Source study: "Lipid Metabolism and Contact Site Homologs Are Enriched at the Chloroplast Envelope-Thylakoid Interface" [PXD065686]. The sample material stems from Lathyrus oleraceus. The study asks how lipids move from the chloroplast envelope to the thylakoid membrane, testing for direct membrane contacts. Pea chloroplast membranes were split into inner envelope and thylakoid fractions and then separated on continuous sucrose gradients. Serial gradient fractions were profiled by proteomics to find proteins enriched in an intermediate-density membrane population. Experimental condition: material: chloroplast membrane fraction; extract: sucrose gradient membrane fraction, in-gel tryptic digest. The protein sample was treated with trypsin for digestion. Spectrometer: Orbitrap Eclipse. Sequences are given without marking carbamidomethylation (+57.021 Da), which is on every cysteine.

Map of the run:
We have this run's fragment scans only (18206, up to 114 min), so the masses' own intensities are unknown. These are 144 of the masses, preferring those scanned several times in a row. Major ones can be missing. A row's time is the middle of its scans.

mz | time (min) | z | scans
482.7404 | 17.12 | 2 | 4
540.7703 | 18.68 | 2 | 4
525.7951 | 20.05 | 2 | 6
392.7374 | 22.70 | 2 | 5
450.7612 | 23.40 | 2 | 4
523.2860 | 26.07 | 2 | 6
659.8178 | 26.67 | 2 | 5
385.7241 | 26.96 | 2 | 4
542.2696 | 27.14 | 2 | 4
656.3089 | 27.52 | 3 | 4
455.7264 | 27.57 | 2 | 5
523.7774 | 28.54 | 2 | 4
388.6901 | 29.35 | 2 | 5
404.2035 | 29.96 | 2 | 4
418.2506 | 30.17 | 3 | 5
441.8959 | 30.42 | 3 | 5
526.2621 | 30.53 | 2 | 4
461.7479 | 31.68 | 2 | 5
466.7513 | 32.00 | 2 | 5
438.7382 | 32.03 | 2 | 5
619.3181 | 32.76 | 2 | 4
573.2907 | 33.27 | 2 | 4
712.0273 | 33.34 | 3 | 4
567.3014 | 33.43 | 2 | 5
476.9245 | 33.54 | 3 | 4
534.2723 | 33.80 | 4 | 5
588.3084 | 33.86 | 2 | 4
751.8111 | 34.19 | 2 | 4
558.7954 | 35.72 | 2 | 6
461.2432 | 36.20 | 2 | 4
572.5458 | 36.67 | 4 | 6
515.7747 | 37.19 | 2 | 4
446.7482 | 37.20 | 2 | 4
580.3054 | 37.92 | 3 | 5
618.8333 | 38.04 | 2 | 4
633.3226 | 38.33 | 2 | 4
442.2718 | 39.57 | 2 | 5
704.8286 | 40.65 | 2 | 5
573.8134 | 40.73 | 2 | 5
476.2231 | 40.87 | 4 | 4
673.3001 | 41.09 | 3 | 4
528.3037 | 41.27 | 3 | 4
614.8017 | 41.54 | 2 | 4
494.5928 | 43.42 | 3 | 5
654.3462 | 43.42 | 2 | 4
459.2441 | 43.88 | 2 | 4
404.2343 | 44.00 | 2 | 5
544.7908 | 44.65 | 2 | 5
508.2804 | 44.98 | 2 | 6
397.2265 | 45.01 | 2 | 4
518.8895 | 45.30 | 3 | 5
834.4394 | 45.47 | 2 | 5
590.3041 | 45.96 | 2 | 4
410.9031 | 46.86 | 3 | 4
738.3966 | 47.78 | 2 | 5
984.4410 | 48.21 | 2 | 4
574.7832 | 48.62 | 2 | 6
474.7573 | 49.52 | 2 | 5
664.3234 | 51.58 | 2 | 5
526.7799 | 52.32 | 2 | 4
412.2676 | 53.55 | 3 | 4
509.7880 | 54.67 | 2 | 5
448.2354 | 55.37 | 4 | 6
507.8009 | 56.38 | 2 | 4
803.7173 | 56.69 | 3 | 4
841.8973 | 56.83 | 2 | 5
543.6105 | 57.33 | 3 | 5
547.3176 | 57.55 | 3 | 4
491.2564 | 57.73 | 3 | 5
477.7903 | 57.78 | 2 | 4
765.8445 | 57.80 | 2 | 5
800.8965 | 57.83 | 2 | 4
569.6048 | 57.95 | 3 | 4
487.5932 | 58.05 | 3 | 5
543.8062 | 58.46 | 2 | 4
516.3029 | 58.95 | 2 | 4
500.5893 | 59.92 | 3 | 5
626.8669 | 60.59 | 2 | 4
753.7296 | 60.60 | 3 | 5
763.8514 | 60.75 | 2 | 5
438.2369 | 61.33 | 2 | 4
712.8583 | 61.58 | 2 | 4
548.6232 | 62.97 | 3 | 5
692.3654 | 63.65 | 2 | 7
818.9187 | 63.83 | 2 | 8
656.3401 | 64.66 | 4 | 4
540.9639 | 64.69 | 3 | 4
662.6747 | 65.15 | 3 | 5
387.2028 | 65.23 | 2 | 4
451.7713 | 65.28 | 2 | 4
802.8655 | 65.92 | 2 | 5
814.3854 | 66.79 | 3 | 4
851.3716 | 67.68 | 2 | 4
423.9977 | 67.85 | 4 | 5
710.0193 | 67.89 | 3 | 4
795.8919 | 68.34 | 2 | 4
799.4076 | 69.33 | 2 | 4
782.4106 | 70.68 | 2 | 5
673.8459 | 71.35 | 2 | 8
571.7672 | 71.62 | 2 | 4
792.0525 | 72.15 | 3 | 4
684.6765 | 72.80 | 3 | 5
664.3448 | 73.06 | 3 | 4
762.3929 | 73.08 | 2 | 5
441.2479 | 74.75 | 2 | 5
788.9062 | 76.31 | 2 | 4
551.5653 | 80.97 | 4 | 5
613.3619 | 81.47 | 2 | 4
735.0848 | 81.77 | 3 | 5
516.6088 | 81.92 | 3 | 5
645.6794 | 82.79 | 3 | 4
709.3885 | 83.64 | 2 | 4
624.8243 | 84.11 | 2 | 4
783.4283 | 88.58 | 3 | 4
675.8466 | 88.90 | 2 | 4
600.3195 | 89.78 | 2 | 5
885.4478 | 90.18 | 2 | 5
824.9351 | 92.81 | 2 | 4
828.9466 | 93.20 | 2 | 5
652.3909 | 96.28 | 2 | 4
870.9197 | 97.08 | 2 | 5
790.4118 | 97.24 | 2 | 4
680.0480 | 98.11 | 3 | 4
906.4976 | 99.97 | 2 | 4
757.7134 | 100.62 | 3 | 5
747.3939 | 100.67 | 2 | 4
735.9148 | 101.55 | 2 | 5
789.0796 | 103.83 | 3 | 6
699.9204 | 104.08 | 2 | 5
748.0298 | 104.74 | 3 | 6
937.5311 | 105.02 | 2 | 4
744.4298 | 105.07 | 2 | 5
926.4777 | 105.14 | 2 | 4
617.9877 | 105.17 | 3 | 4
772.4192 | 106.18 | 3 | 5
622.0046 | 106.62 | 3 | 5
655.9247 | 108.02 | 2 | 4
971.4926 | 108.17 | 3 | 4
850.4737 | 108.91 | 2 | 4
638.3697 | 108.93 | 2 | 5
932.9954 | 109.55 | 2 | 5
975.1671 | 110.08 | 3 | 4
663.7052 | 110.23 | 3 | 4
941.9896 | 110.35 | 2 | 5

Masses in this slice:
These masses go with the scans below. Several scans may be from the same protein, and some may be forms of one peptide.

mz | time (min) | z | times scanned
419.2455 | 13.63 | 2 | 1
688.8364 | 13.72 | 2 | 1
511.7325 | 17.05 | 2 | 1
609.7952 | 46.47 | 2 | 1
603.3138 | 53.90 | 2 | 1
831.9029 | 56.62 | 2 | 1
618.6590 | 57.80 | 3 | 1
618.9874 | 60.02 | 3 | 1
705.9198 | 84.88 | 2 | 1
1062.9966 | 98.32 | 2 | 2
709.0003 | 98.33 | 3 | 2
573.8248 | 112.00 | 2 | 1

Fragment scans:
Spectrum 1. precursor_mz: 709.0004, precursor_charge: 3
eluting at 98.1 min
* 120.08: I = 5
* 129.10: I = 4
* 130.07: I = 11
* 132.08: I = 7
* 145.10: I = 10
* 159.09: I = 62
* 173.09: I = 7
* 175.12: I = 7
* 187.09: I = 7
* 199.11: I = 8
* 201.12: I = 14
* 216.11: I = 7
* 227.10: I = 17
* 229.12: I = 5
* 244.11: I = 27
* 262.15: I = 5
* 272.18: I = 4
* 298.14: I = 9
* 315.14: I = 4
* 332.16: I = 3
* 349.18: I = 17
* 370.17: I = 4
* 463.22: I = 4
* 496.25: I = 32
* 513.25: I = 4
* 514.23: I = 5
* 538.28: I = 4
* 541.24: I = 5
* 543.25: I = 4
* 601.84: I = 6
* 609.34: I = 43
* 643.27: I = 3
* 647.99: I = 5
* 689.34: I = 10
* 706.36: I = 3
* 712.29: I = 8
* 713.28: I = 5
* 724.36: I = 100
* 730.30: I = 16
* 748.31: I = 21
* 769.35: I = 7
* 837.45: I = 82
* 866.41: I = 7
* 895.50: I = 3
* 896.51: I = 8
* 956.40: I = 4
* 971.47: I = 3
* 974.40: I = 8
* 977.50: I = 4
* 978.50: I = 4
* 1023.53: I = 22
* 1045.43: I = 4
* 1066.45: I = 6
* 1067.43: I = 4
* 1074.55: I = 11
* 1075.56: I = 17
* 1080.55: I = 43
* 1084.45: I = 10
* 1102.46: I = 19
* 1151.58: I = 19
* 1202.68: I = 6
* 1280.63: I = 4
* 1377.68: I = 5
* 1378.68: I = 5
Fragment assignments: 175.12 = y1 +R, 262.15 = y2 +S, 349.18 = y3 +S, 496.25 = y4 +F, 609.34 = y5 +L, 724.36 = y6 +D, 837.45 = y7 +L, 1023.53 = y8 +W, 1080.55 = y9 +G, 1151.58 = y10 +A, 1280.63 = y11 +E, 1377.68 = y12 +P, 689.34 = y12++, 173.09 = b2 +TA, 748.31 = b8, 974.40 = b10 +PE, 1102.46 = b12 +AG, 332.16 = y3-NH3, 370.17 = b4-H2O, 514.23 = b6-H2O, 730.30 = b8-H2O, 956.40 = b10-H2O, 1084.45 = b12-H2O, 145.10 = a2, 199.11 = int(EP-CO), 201.12 = int(LD-CO), 216.11 = int(GW-CO), 227.10 = int(EP), 229.12 = int(LD), 244.11 = int(GW), 298.14 = int(PEA), 463.22 = int(DLFS), 541.24 = int(PEAGW), 120.08 = imm. F, 159.09 = imm. W, 1378.68 = y12 iso1
Best hit: TASQGSSEPEAGWLDLFSSR (high, 99%)

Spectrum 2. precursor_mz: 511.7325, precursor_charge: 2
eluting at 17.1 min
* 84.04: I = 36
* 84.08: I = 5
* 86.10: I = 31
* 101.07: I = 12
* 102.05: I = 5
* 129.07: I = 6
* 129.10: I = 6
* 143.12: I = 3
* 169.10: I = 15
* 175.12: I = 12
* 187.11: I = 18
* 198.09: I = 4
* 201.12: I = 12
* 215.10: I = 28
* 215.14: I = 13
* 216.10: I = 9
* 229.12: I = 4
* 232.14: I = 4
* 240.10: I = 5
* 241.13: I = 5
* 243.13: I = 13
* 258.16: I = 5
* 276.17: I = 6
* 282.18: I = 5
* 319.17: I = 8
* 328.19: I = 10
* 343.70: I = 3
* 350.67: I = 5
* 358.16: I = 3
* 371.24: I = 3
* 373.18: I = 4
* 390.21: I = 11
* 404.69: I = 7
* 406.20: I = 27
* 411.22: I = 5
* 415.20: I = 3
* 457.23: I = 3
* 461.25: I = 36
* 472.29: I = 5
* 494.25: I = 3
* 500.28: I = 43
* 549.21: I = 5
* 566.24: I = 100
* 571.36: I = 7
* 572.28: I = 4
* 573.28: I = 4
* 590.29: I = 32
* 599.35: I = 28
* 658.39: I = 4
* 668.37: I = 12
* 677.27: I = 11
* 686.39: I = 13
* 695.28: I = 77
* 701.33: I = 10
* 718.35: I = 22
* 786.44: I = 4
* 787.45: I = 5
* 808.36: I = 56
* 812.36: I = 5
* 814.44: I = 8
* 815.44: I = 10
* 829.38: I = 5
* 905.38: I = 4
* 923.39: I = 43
Fragment assignments: 175.12 = y1 +R, 232.14 = y2 +G, 319.17 = y3 +S, 406.20 = y4 +S, 566.24 = y5 +C, 695.28 = y6 +E, 808.36 = y7 +L, 404.69 = y7++, 923.39 = y8 +D, 215.10 = b2 +VD, 328.19 = b3 +L, 457.23 = b4 +E, 549.21 = y5-NH3, 677.27 = y6-H2O, 905.38 = y8-H2O, 187.11 = a2, 201.12 = int(DL-CO), 215.14 = int(LE-CO), 229.12 = int(DL), 243.13 = int(LE), 358.16 = int(DLE), 84.04 = imm. E-H2O, 86.10 = imm. L/I, 102.05 = imm. E
Best hit: VDLECSSGR (high, 99%)
Looks chimeric with: TRLEVSQQEANTR/3 at m/z 511.27, with 258.16 = b2, 276.17 = y2, 371.24 = b3, 390.21 = y3, 461.25 = y4, 500.28 = b4, 590.29 = y5, 599.35 = b5, 686.39 = b6, 718.35 = y6, 814.44 = b7

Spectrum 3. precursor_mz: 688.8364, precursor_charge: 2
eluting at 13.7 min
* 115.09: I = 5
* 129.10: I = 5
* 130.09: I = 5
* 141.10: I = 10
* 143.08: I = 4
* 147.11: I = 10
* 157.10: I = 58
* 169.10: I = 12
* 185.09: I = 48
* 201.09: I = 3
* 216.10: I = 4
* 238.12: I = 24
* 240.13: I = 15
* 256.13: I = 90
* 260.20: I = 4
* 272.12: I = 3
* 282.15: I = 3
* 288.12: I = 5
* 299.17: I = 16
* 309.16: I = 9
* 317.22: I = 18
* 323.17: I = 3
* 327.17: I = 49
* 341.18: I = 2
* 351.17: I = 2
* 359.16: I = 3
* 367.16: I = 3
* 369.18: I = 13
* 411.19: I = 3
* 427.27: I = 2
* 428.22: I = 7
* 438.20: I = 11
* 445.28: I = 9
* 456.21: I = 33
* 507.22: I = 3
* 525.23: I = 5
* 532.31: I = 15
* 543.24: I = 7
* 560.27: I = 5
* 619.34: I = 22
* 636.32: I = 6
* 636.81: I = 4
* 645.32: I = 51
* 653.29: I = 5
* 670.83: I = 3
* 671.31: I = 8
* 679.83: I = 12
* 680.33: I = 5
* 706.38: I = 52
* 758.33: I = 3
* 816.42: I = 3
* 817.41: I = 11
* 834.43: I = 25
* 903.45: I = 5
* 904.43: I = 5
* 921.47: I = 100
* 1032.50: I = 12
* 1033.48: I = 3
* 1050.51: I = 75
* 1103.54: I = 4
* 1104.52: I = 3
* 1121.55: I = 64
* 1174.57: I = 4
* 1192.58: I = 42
Fragment assignments: 147.11 = y1 +K, 260.20 = y2 +L, 317.22 = y3 +G, 445.28 = y4 +Q, 532.31 = y5 +S, 619.34 = y6 +S, 706.38 = y7 +S, 834.43 = y8 +Q, 921.47 = y9 +S, 1050.51 = y10 +E, 1121.55 = y11 +A, 1192.58 = y12 +A, 645.32 = y13++ +P, 185.09 = b2 +SP, 256.13 = b3 +A, 327.17 = b4 +A, 456.21 = b5 +E, 543.24 = b6 +S, 671.31 = b7 +Q, 758.33 = b8 +S, 129.10 = y1-H2O, 130.09 = y1-NH3, 427.27 = y4-H2O, 816.42 = y8-H2O, 817.41 = y8-NH3, 903.45 = y9-H2O, 904.43 = y9-NH3, 1032.50 = y10-H2O, 1033.48 = y10-NH3, 1103.54 = y11-H2O, 1104.52 = y11-NH3, 1174.57 = y12-H2O, 636.32 = y13-H2O++, 636.81 = y13-NH3++, 238.12 = b3-H2O, 309.16 = b4-H2O, 438.20 = b5-H2O, 525.23 = b6-H2O, 653.29 = b7-H2O, 157.10 = a2, 299.17 = a4, 428.22 = a5, 679.83 = prec-H2O++, 680.33 = prec-NH3++, 115.09 = int(AA-CO), 141.10 = int(PA-CO), 143.08 = int(AA), 169.10 = int(PA), 201.09 = int(AE), 216.10 = int(SQ), 240.13 = int(PAA), 272.12 = int(AAE), 288.12 = int(AES), 359.16 = int(AAES), 369.18 = int(PAAE)
Best hit: SPAAESQSSSQGLK (high, 99%)

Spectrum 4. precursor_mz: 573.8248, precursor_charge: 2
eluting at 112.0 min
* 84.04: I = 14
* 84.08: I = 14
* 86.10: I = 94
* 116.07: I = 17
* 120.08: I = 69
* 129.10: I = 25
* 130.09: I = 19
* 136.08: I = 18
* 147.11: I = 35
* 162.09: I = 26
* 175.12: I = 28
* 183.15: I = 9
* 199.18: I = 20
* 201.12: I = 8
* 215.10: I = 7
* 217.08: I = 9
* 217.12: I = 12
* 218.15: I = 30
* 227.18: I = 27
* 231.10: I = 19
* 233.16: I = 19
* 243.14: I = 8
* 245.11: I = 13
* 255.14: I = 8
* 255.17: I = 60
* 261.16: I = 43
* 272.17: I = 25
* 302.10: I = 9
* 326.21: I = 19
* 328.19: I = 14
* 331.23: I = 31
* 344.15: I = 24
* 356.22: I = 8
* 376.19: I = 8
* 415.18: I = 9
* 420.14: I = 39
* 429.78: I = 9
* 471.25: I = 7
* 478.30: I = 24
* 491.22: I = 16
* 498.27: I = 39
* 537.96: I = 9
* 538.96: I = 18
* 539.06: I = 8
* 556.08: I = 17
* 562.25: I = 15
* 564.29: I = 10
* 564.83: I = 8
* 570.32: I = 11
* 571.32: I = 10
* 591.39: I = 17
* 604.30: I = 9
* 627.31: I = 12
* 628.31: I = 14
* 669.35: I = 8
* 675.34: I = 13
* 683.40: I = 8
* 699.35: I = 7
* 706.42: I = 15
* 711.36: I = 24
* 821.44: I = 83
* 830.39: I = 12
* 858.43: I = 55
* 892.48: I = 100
Fragment assignments: no assignments
Best hit: none found

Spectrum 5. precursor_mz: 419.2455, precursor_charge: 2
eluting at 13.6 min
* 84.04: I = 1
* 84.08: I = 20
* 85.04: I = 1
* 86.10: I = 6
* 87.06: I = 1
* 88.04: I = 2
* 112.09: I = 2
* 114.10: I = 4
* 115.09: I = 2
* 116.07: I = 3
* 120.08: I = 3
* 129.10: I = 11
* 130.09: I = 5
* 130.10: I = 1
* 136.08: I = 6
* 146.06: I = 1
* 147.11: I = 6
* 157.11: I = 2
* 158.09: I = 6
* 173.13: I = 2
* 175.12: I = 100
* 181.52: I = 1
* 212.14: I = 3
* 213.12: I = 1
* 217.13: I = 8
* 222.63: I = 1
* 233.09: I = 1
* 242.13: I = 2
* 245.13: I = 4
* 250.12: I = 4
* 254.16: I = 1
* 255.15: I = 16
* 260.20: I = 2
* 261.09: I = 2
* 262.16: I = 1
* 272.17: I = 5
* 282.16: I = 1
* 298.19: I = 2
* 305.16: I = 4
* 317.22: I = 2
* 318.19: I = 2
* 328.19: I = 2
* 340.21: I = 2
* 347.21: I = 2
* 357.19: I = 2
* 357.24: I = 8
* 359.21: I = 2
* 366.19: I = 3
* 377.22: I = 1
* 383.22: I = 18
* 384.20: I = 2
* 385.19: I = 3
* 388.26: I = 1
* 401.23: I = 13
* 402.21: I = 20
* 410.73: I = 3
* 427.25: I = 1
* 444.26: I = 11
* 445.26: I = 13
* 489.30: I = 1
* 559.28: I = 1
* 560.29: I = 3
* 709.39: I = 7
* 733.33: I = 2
Fragment assignments: 147.11 = y1 +K, 260.20 = y2 +L, 317.22 = y3 +G, 388.26 = y4 +A, 489.30 = y5 +T, 709.39 = y7 +GY, 129.10 = y1-H2O, 130.09 = y1-NH3, 560.29 = b6-H2O, 410.73 = prec-NH3++, 84.08 = imm. K-NH3, 86.10 = imm. L/I, 136.08 = imm. Y
Best hit: KGYTAGLK (fairly high, 90%)

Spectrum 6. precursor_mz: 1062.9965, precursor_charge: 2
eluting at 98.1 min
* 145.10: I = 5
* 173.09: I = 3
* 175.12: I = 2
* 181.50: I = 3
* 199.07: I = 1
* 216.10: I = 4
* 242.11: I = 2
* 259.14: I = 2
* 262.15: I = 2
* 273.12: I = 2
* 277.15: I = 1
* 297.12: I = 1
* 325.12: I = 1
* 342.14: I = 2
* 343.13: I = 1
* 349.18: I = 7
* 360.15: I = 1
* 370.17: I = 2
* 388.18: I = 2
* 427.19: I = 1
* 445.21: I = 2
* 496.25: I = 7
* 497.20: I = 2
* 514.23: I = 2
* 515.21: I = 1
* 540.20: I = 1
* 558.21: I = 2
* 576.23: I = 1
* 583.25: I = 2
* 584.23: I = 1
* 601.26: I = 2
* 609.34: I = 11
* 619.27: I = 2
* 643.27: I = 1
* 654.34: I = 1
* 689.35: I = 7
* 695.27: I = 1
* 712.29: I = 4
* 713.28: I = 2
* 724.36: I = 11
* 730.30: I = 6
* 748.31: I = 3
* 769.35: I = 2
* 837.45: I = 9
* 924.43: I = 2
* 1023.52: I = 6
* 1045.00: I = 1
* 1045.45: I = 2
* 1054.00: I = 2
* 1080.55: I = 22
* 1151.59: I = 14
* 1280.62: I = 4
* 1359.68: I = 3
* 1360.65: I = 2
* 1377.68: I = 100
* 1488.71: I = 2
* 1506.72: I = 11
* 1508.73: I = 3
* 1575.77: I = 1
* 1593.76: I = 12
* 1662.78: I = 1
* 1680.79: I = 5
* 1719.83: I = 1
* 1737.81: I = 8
The same neutral mass as scan 1, at another charge and at about the same time. Recurring here: scan 1's y6, y7, y8, y9, y10, y11, y12 and y12++.
Fragment assignments: 175.12 = y1 +R, 262.15 = y2 +S, 349.18 = y3 +S, 496.25 = y4 +F, 609.34 = y5 +L, 724.36 = y6 +D, 837.45 = y7 +L, 1023.52 = y8 +W, 1080.55 = y9 +G, 1151.59 = y10 +A, 1280.62 = y11 +E, 1377.68 = y12 +P, 689.35 = y12++, 1506.72 = y13 +E, 1593.76 = y14 +S, 1680.79 = y15 +S, 1737.81 = y16 +G, 173.09 = b2 +TA, 388.18 = b4 +SQ, 445.21 = b5 +G, 619.27 = b7 +SS, 748.31 = b8 +E, 1045.45 = b11 +PEA, 1359.68 = y12-H2O, 1360.65 = y12-NH3, 1488.71 = y13-H2O, 1662.78 = y15-H2O, 924.43 = y17-H2O++, 242.11 = b3-H2O, 370.17 = b4-H2O, 427.19 = b5-H2O, 514.23 = b6-H2O, 515.21 = b6-NH3, 601.26 = b7-H2O, 730.30 = b8-H2O, 145.10 = a2, 1054.00 = prec-H2O++, 216.10 = int(SQ), 273.12 = int(SQG), 360.15 = int(SQGS)
Best hit: TASQGSSEPEAGWLDLFSSR (high, 99%)

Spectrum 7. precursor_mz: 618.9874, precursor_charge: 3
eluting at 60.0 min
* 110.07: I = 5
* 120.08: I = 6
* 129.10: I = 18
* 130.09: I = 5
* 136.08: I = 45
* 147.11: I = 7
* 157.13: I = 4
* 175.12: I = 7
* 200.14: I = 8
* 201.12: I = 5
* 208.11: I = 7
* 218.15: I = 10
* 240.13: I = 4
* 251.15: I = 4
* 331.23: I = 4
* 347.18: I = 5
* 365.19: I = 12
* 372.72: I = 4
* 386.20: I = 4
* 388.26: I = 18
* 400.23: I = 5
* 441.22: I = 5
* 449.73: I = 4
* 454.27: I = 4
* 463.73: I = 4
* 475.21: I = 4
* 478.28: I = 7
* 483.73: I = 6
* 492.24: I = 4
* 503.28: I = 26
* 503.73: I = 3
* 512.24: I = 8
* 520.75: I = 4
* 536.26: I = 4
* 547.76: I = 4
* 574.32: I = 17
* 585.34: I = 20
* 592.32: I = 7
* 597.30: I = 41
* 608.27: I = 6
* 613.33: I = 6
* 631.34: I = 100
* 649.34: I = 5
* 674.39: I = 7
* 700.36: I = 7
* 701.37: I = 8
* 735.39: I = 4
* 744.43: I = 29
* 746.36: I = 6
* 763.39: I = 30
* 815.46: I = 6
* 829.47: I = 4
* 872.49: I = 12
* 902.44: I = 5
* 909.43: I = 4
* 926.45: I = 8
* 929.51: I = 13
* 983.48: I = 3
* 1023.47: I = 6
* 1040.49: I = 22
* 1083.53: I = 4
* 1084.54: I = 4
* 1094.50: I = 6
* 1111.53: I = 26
Fragment assignments: 147.11 = y1 +K, 218.15 = y2 +A, 331.23 = y3 +L, 388.26 = y4 +G, 503.28 = y5 +N(+0.98), 574.32 = y6 +A, 631.34 = y7 +G, 744.43 = y8 +L, 372.72 = y8++, 815.46 = y9 +A, 872.49 = y10 +G, 929.51 = y11 +G, 365.19 = b3 +NIH, 478.28 = b4 +L, 592.32 = b5 +N, 649.34 = b6 +G, 763.39 = b7 +N, 926.45 = b8 +Y, 463.73 = b8++, 983.48 = b9 +G, 492.24 = b9++, 1040.49 = b10 +G, 520.75 = b10++, 1111.53 = b11 +A, 129.10 = y1-H2O, 130.09 = y1-NH3, 201.12 = y2-NH3, 347.18 = b3-H2O, 746.36 = b7-NH3, 909.43 = b8-NH3, 483.73 = b9-NH3++, 1023.47 = b10-NH3, 512.24 = b10-NH3++, 1094.50 = b11-NH3, 547.76 = b11-NH3++, 200.14 = a2, 735.39 = a7, 1083.53 = a11, 251.15 = int(IH), 110.07 = imm. H, 136.08 = imm. Y, 1084.54 = a11 iso1
Best hit: NIHLNGNYGGALGAN(+0.98)GLAK (high, 99%)

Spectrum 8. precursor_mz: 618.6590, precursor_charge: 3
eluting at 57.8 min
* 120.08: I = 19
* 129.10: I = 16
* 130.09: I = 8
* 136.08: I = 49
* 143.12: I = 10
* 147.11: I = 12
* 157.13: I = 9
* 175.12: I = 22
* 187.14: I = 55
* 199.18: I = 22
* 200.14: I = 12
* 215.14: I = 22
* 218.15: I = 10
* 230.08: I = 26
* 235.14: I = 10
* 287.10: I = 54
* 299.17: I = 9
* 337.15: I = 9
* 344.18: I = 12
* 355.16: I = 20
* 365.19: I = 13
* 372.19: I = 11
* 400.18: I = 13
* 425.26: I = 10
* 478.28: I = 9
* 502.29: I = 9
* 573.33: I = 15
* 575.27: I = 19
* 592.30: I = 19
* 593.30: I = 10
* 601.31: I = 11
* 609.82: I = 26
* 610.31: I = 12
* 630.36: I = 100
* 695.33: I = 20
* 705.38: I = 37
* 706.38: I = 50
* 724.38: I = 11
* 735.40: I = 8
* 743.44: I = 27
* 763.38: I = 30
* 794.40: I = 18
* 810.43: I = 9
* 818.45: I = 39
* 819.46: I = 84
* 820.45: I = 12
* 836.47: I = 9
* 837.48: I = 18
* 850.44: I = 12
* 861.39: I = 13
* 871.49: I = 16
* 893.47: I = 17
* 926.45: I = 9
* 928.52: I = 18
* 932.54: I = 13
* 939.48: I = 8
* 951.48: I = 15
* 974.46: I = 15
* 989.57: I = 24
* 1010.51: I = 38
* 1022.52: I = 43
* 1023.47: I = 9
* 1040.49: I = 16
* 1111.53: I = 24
Compared with scan 7, the neutral mass is about 0.99 Da lighter. Shared peaks include that scan's b3, b4, b7, b8, b10, b11, y1 and y2. Moved by the same mass: that scan's y5 to 502.29, y6 to 573.33, y7 to 630.36, y8 to 743.44, y10 to 871.49.
Fragment assignments: 147.11 = y1 +K, 218.15 = y2 +A, 502.29 = y5 +NGL, 573.33 = y6 +A, 630.36 = y7 +G, 743.44 = y8 +L, 871.49 = y10 +GA, 928.52 = y11 +G, 365.19 = b3 +NIH, 478.28 = b4 +L, 763.38 = b7 +NGN, 926.45 = b8 +Y, 1040.49 = b10 +GG, 1111.53 = b11 +A, 129.10 = y1-H2O, 130.09 = y1-NH3, 1023.47 = b10-NH3, 200.14 = a2, 299.17 = int(GGAL), 136.08 = imm. Y
Best hit: NIHLNGNYGGALGANGLAK (high, 99%)

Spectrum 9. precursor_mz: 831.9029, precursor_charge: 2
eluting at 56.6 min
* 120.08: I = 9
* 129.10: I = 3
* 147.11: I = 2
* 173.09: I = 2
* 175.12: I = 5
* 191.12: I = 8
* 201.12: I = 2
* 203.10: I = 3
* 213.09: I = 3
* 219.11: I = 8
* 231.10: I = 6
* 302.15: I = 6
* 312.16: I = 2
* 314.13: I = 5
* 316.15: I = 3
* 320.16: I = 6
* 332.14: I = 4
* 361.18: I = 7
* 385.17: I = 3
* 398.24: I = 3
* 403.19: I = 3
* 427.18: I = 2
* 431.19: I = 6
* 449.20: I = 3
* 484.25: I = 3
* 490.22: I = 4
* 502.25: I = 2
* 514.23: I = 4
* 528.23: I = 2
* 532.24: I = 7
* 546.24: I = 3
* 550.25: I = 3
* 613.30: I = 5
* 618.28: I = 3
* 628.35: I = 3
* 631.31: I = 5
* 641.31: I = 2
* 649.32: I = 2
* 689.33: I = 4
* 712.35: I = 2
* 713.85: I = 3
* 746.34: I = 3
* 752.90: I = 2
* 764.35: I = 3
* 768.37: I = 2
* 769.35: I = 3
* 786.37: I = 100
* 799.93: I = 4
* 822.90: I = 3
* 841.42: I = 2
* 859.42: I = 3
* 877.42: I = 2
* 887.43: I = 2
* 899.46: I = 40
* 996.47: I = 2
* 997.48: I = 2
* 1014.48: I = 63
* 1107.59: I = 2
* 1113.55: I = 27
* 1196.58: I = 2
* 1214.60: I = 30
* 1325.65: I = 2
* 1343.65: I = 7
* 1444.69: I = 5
Fragment assignments: 175.12 = y1 +R, 361.18 = y3 +GE, 490.22 = y4 +E, 618.28 = y5 +Q, 689.33 = y6 +A, 786.37 = y7 +P, 899.46 = y8 +L, 1014.48 = y9 +D, 1113.55 = y10 +V, 1214.60 = y11 +T, 1343.65 = y12 +E, 1444.69 = y13 +T, 219.11 = b2 +FA, 320.16 = b3 +T, 449.20 = b4 +E, 550.25 = b5 +T, 649.32 = b6 +V, 764.35 = b7 +D, 877.42 = b8 +L, 768.37 = y7-H2O, 769.35 = y7-NH3, 385.17 = y7-NH3++, 996.47 = y9-H2O, 1196.58 = y11-H2O, 1325.65 = y12-H2O, 713.85 = y13-H2O++, 302.15 = b3-H2O, 431.19 = b4-H2O, 532.24 = b5-H2O, 631.31 = b6-H2O, 746.34 = b7-H2O, 859.42 = b8-H2O, 191.12 = a2, 822.90 = prec-H2O++, 173.09 = int(AT), 201.12 = int(TV), 203.10 = int(TE-CO), 213.09 = int(TE-H2O), 231.10 = int(TE), 314.13 = int(TET-H2O), 316.15 = int(TVD), 332.14 = int(TET), 120.08 = imm. F, 997.48 = y9-H2O iso1
Best hit: FATETVDLPAQEGER (high, 99%)

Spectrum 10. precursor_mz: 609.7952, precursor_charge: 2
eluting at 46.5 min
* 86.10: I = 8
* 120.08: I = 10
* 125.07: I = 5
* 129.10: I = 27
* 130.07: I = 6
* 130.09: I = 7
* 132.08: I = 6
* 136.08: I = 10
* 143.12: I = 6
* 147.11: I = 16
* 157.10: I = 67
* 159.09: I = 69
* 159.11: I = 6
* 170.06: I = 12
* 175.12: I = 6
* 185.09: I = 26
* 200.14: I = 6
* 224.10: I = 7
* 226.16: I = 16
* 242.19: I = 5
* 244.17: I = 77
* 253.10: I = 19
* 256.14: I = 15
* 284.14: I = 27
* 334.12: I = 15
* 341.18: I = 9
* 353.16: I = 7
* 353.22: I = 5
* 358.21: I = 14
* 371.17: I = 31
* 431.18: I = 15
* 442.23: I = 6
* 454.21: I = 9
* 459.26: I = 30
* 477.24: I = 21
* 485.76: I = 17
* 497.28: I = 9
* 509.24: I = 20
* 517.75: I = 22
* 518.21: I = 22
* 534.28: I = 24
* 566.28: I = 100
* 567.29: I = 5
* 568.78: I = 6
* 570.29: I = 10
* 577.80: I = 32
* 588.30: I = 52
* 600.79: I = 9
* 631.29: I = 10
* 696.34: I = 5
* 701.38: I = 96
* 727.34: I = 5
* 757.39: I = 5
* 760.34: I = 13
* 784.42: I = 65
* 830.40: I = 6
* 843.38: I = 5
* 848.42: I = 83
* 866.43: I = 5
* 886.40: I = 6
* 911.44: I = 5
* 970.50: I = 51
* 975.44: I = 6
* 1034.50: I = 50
Fragment assignments: 147.11 = y1 +K, 244.17 = y2 +P, 358.21 = y3 +N, 459.26 = y4 +T, 588.30 = y5 +E, 701.38 = y6 +I, 848.42 = y7 +M(+15.99), 1034.50 = y8 +W, 517.75 = y8++, 566.28 = y9++ +P, 185.09 = b2 +SP, 371.17 = b3 +W, 518.21 = b4 +M(+15.99), 631.29 = b5 +I, 760.34 = b6 +E, 129.10 = y1-H2O, 130.09 = y1-NH3, 226.16 = y2-H2O, 341.18 = y3-NH3, 442.23 = y4-NH3, 570.29 = y5-H2O, 784.42 = y7-CH4SO, 830.40 = y7-H2O, 970.50 = y8-CH4SO, 485.76 = y8-CH4SO++, 509.24 = y8-NH3++, 534.28 = y9-CH4SO++, 353.16 = b3-H2O, 454.21 = b4-CH4SO, 567.29 = b5-CH4SO, 696.34 = b6-CH4SO, 843.38 = b7-H2O, 157.10 = a2, 577.80 = prec-CH4SO++, 600.79 = prec-H2O++, 256.14 = int(PW-CO), 284.14 = int(PW), 334.12 = int(WM(+15.99)), 431.18 = int(PWM(+15.99)), 86.10 = imm. L/I, 159.09 = imm. W
Best hit: SPWM(+15.99)IETNPK (high, 99%)

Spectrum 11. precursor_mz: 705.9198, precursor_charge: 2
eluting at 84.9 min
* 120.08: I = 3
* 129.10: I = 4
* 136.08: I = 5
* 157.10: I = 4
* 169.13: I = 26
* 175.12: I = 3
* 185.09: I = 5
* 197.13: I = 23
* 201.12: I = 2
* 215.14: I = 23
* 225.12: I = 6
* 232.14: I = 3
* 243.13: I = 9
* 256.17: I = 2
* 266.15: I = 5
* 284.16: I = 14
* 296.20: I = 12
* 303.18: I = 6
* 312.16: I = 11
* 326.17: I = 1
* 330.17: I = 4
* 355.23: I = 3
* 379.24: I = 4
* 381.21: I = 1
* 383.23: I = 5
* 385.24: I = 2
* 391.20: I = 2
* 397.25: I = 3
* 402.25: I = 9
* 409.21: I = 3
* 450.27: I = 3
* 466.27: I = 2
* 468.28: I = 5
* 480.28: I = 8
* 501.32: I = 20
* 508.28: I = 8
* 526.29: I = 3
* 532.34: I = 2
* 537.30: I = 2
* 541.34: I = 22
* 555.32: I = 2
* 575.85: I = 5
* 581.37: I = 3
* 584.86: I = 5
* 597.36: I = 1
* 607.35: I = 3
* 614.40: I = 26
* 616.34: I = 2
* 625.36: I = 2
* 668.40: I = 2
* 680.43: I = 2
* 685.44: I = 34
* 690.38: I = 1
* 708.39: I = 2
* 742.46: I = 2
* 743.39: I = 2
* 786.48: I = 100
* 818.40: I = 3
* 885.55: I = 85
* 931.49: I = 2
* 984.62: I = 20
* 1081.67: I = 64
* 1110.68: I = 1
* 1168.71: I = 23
Fragment assignments: 175.12 = y1 +R, 232.14 = y2 +G, 303.18 = y3 +A, 402.25 = y4 +V, 501.32 = y5 +V, 614.40 = y6 +I, 685.44 = y7 +A, 786.48 = y8 +T, 885.55 = y9 +V, 984.62 = y10 +V, 1081.67 = y11 +P, 541.34 = y11++, 1168.71 = y12 +S, 584.86 = y12++, 243.13 = b2 +EL, 330.17 = b3 +S, 526.29 = b5 +PV, 625.36 = b6 +V, 532.34 = y11-H2O++, 575.85 = y12-H2O++, 225.12 = b2-H2O, 312.16 = b3-H2O, 409.21 = b4-H2O, 508.28 = b5-H2O, 607.35 = b6-H2O, 708.39 = b7-H2O, 215.14 = a2, 597.36 = a6, 157.10 = int(SP-CO), 169.13 = int(PV-CO), 185.09 = int(SP), 197.13 = int(PV), 201.12 = int(LS), 266.15 = int(SPV-H2O), 284.16 = int(SPV), 296.20 = int(PVV), 383.23 = int(SPVV), 385.24 = int(VTAI), 397.25 = int(LSPV), 468.28 = int(PVVTA), 581.37 = int(PVVTAI)
Best hit: ELSPVVTAIVVAGR (high, 99%)

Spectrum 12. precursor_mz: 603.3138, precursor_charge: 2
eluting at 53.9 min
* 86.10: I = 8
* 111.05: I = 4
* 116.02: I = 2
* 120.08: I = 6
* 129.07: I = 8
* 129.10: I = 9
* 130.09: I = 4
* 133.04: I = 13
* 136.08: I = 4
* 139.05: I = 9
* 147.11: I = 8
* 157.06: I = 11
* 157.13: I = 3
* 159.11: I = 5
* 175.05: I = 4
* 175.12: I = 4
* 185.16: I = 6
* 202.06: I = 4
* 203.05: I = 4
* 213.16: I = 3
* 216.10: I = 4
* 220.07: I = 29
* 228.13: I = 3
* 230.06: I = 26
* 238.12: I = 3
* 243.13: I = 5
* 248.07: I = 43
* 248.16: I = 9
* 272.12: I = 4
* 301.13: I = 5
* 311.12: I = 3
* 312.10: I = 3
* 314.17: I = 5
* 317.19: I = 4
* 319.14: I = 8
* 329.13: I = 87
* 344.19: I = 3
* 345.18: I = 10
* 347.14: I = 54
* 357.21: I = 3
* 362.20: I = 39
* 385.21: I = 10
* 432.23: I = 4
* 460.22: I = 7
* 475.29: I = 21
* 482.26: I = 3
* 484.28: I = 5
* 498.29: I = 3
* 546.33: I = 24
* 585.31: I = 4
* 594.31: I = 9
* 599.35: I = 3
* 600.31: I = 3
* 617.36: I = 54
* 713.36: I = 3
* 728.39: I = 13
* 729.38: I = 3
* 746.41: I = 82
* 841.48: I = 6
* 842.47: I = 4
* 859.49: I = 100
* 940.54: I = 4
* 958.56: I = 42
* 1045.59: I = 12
Fragment assignments: 147.11 = y1 +K, 248.16 = y2 +T, 362.20 = y3 +N, 475.29 = y4 +I, 546.33 = y5 +A, 617.36 = y6 +A, 746.41 = y7 +E, 859.49 = y8 +L, 958.56 = y9 +V, 1045.59 = y10 +S, 248.07 = b2 +CS, 347.14 = b3 +V, 460.22 = b4 +L, 129.10 = y1-H2O, 130.09 = y1-NH3, 344.19 = y3-H2O, 345.18 = y3-NH3, 599.35 = y6-H2O, 728.39 = y7-H2O, 729.38 = y7-NH3, 841.48 = y8-H2O, 842.47 = y8-NH3, 940.54 = y9-H2O, 230.06 = b2-H2O, 329.13 = b3-H2O, 133.04 = a1, 220.07 = a2, 319.14 = a3, 432.23 = a4, 594.31 = prec-H2O++, 185.16 = int(VL-CO), 213.16 = int(VL), 216.10 = int(NT), 228.13 = int(IN), 243.13 = int(LE), 272.12 = int(EAA), 314.17 = int(LEA), 385.21 = int(LEAA), 86.10 = imm. L/I
Best hit: CSVLEAAINTK (high, 99%)

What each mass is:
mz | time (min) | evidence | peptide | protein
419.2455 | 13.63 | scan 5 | KGYTAGLK | rpl32
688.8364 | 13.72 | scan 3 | SPAAESQSSSQGLK | Protein NLRC3 (A0A9D4YDX6)
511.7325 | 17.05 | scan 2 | VDLECSSGR | Saccharopine dehydrogenase NADP binding domain-containing protein (A0A9D4VRV3)
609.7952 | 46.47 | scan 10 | SPWM(+15.99)IETNPK | Saccharopine dehydrogenase NADP binding domain-containing protein (A0A9D4VRV3)
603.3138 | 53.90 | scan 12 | CSVLEAAINTK | Saccharopine dehydrogenase NADP binding domain-containing protein (A0A9D4VRV3)
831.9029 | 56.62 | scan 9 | FATETVDLPAQEGER | Pentatricopeptide repeat-containing protein (A0A9D4VGT8)
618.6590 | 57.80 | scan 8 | NIHLNGNYGGALGANGLAK | Protein NLRC3 (A0A9D4YDX6)
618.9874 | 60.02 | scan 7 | NIHLNGNYGGALGAN(+0.98)GLAK | Protein NLRC3 (A0A9D4YDX6)
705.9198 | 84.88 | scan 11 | ELSPVVTAIVVAGR | Protein TRIGALACTOSYLDIACYLGLYCEROL 1 (A0A9D4WXI2)
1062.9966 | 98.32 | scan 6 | TASQGSSEPEAGWLDLFSSR | Major facilitator superfamily (MFS) profile domain-containing protein (A0A9D5BGL9)
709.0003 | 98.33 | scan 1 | TASQGSSEPEAGWLDLFSSR | Major facilitator superfamily (MFS) profile domain-containing protein (A0A9D5BGL9)
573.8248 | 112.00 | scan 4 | unassigned | -

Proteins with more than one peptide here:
- Scans 2, 10 and 12: 3 peptides of Saccharopine dehydrogenase NADP binding domain-containing protein (KIW84_074118, A0A9D4VRV3). These scans cover residues 117-127, 362-370 and 438-447 of its 455 residues.
- Scans 3, 7 and 8: 2 peptides of Protein NLRC3 (KIW84_023345, A0A9D4YDX6). These scans cover residues 128-141 and 318-336 of its 609 residues.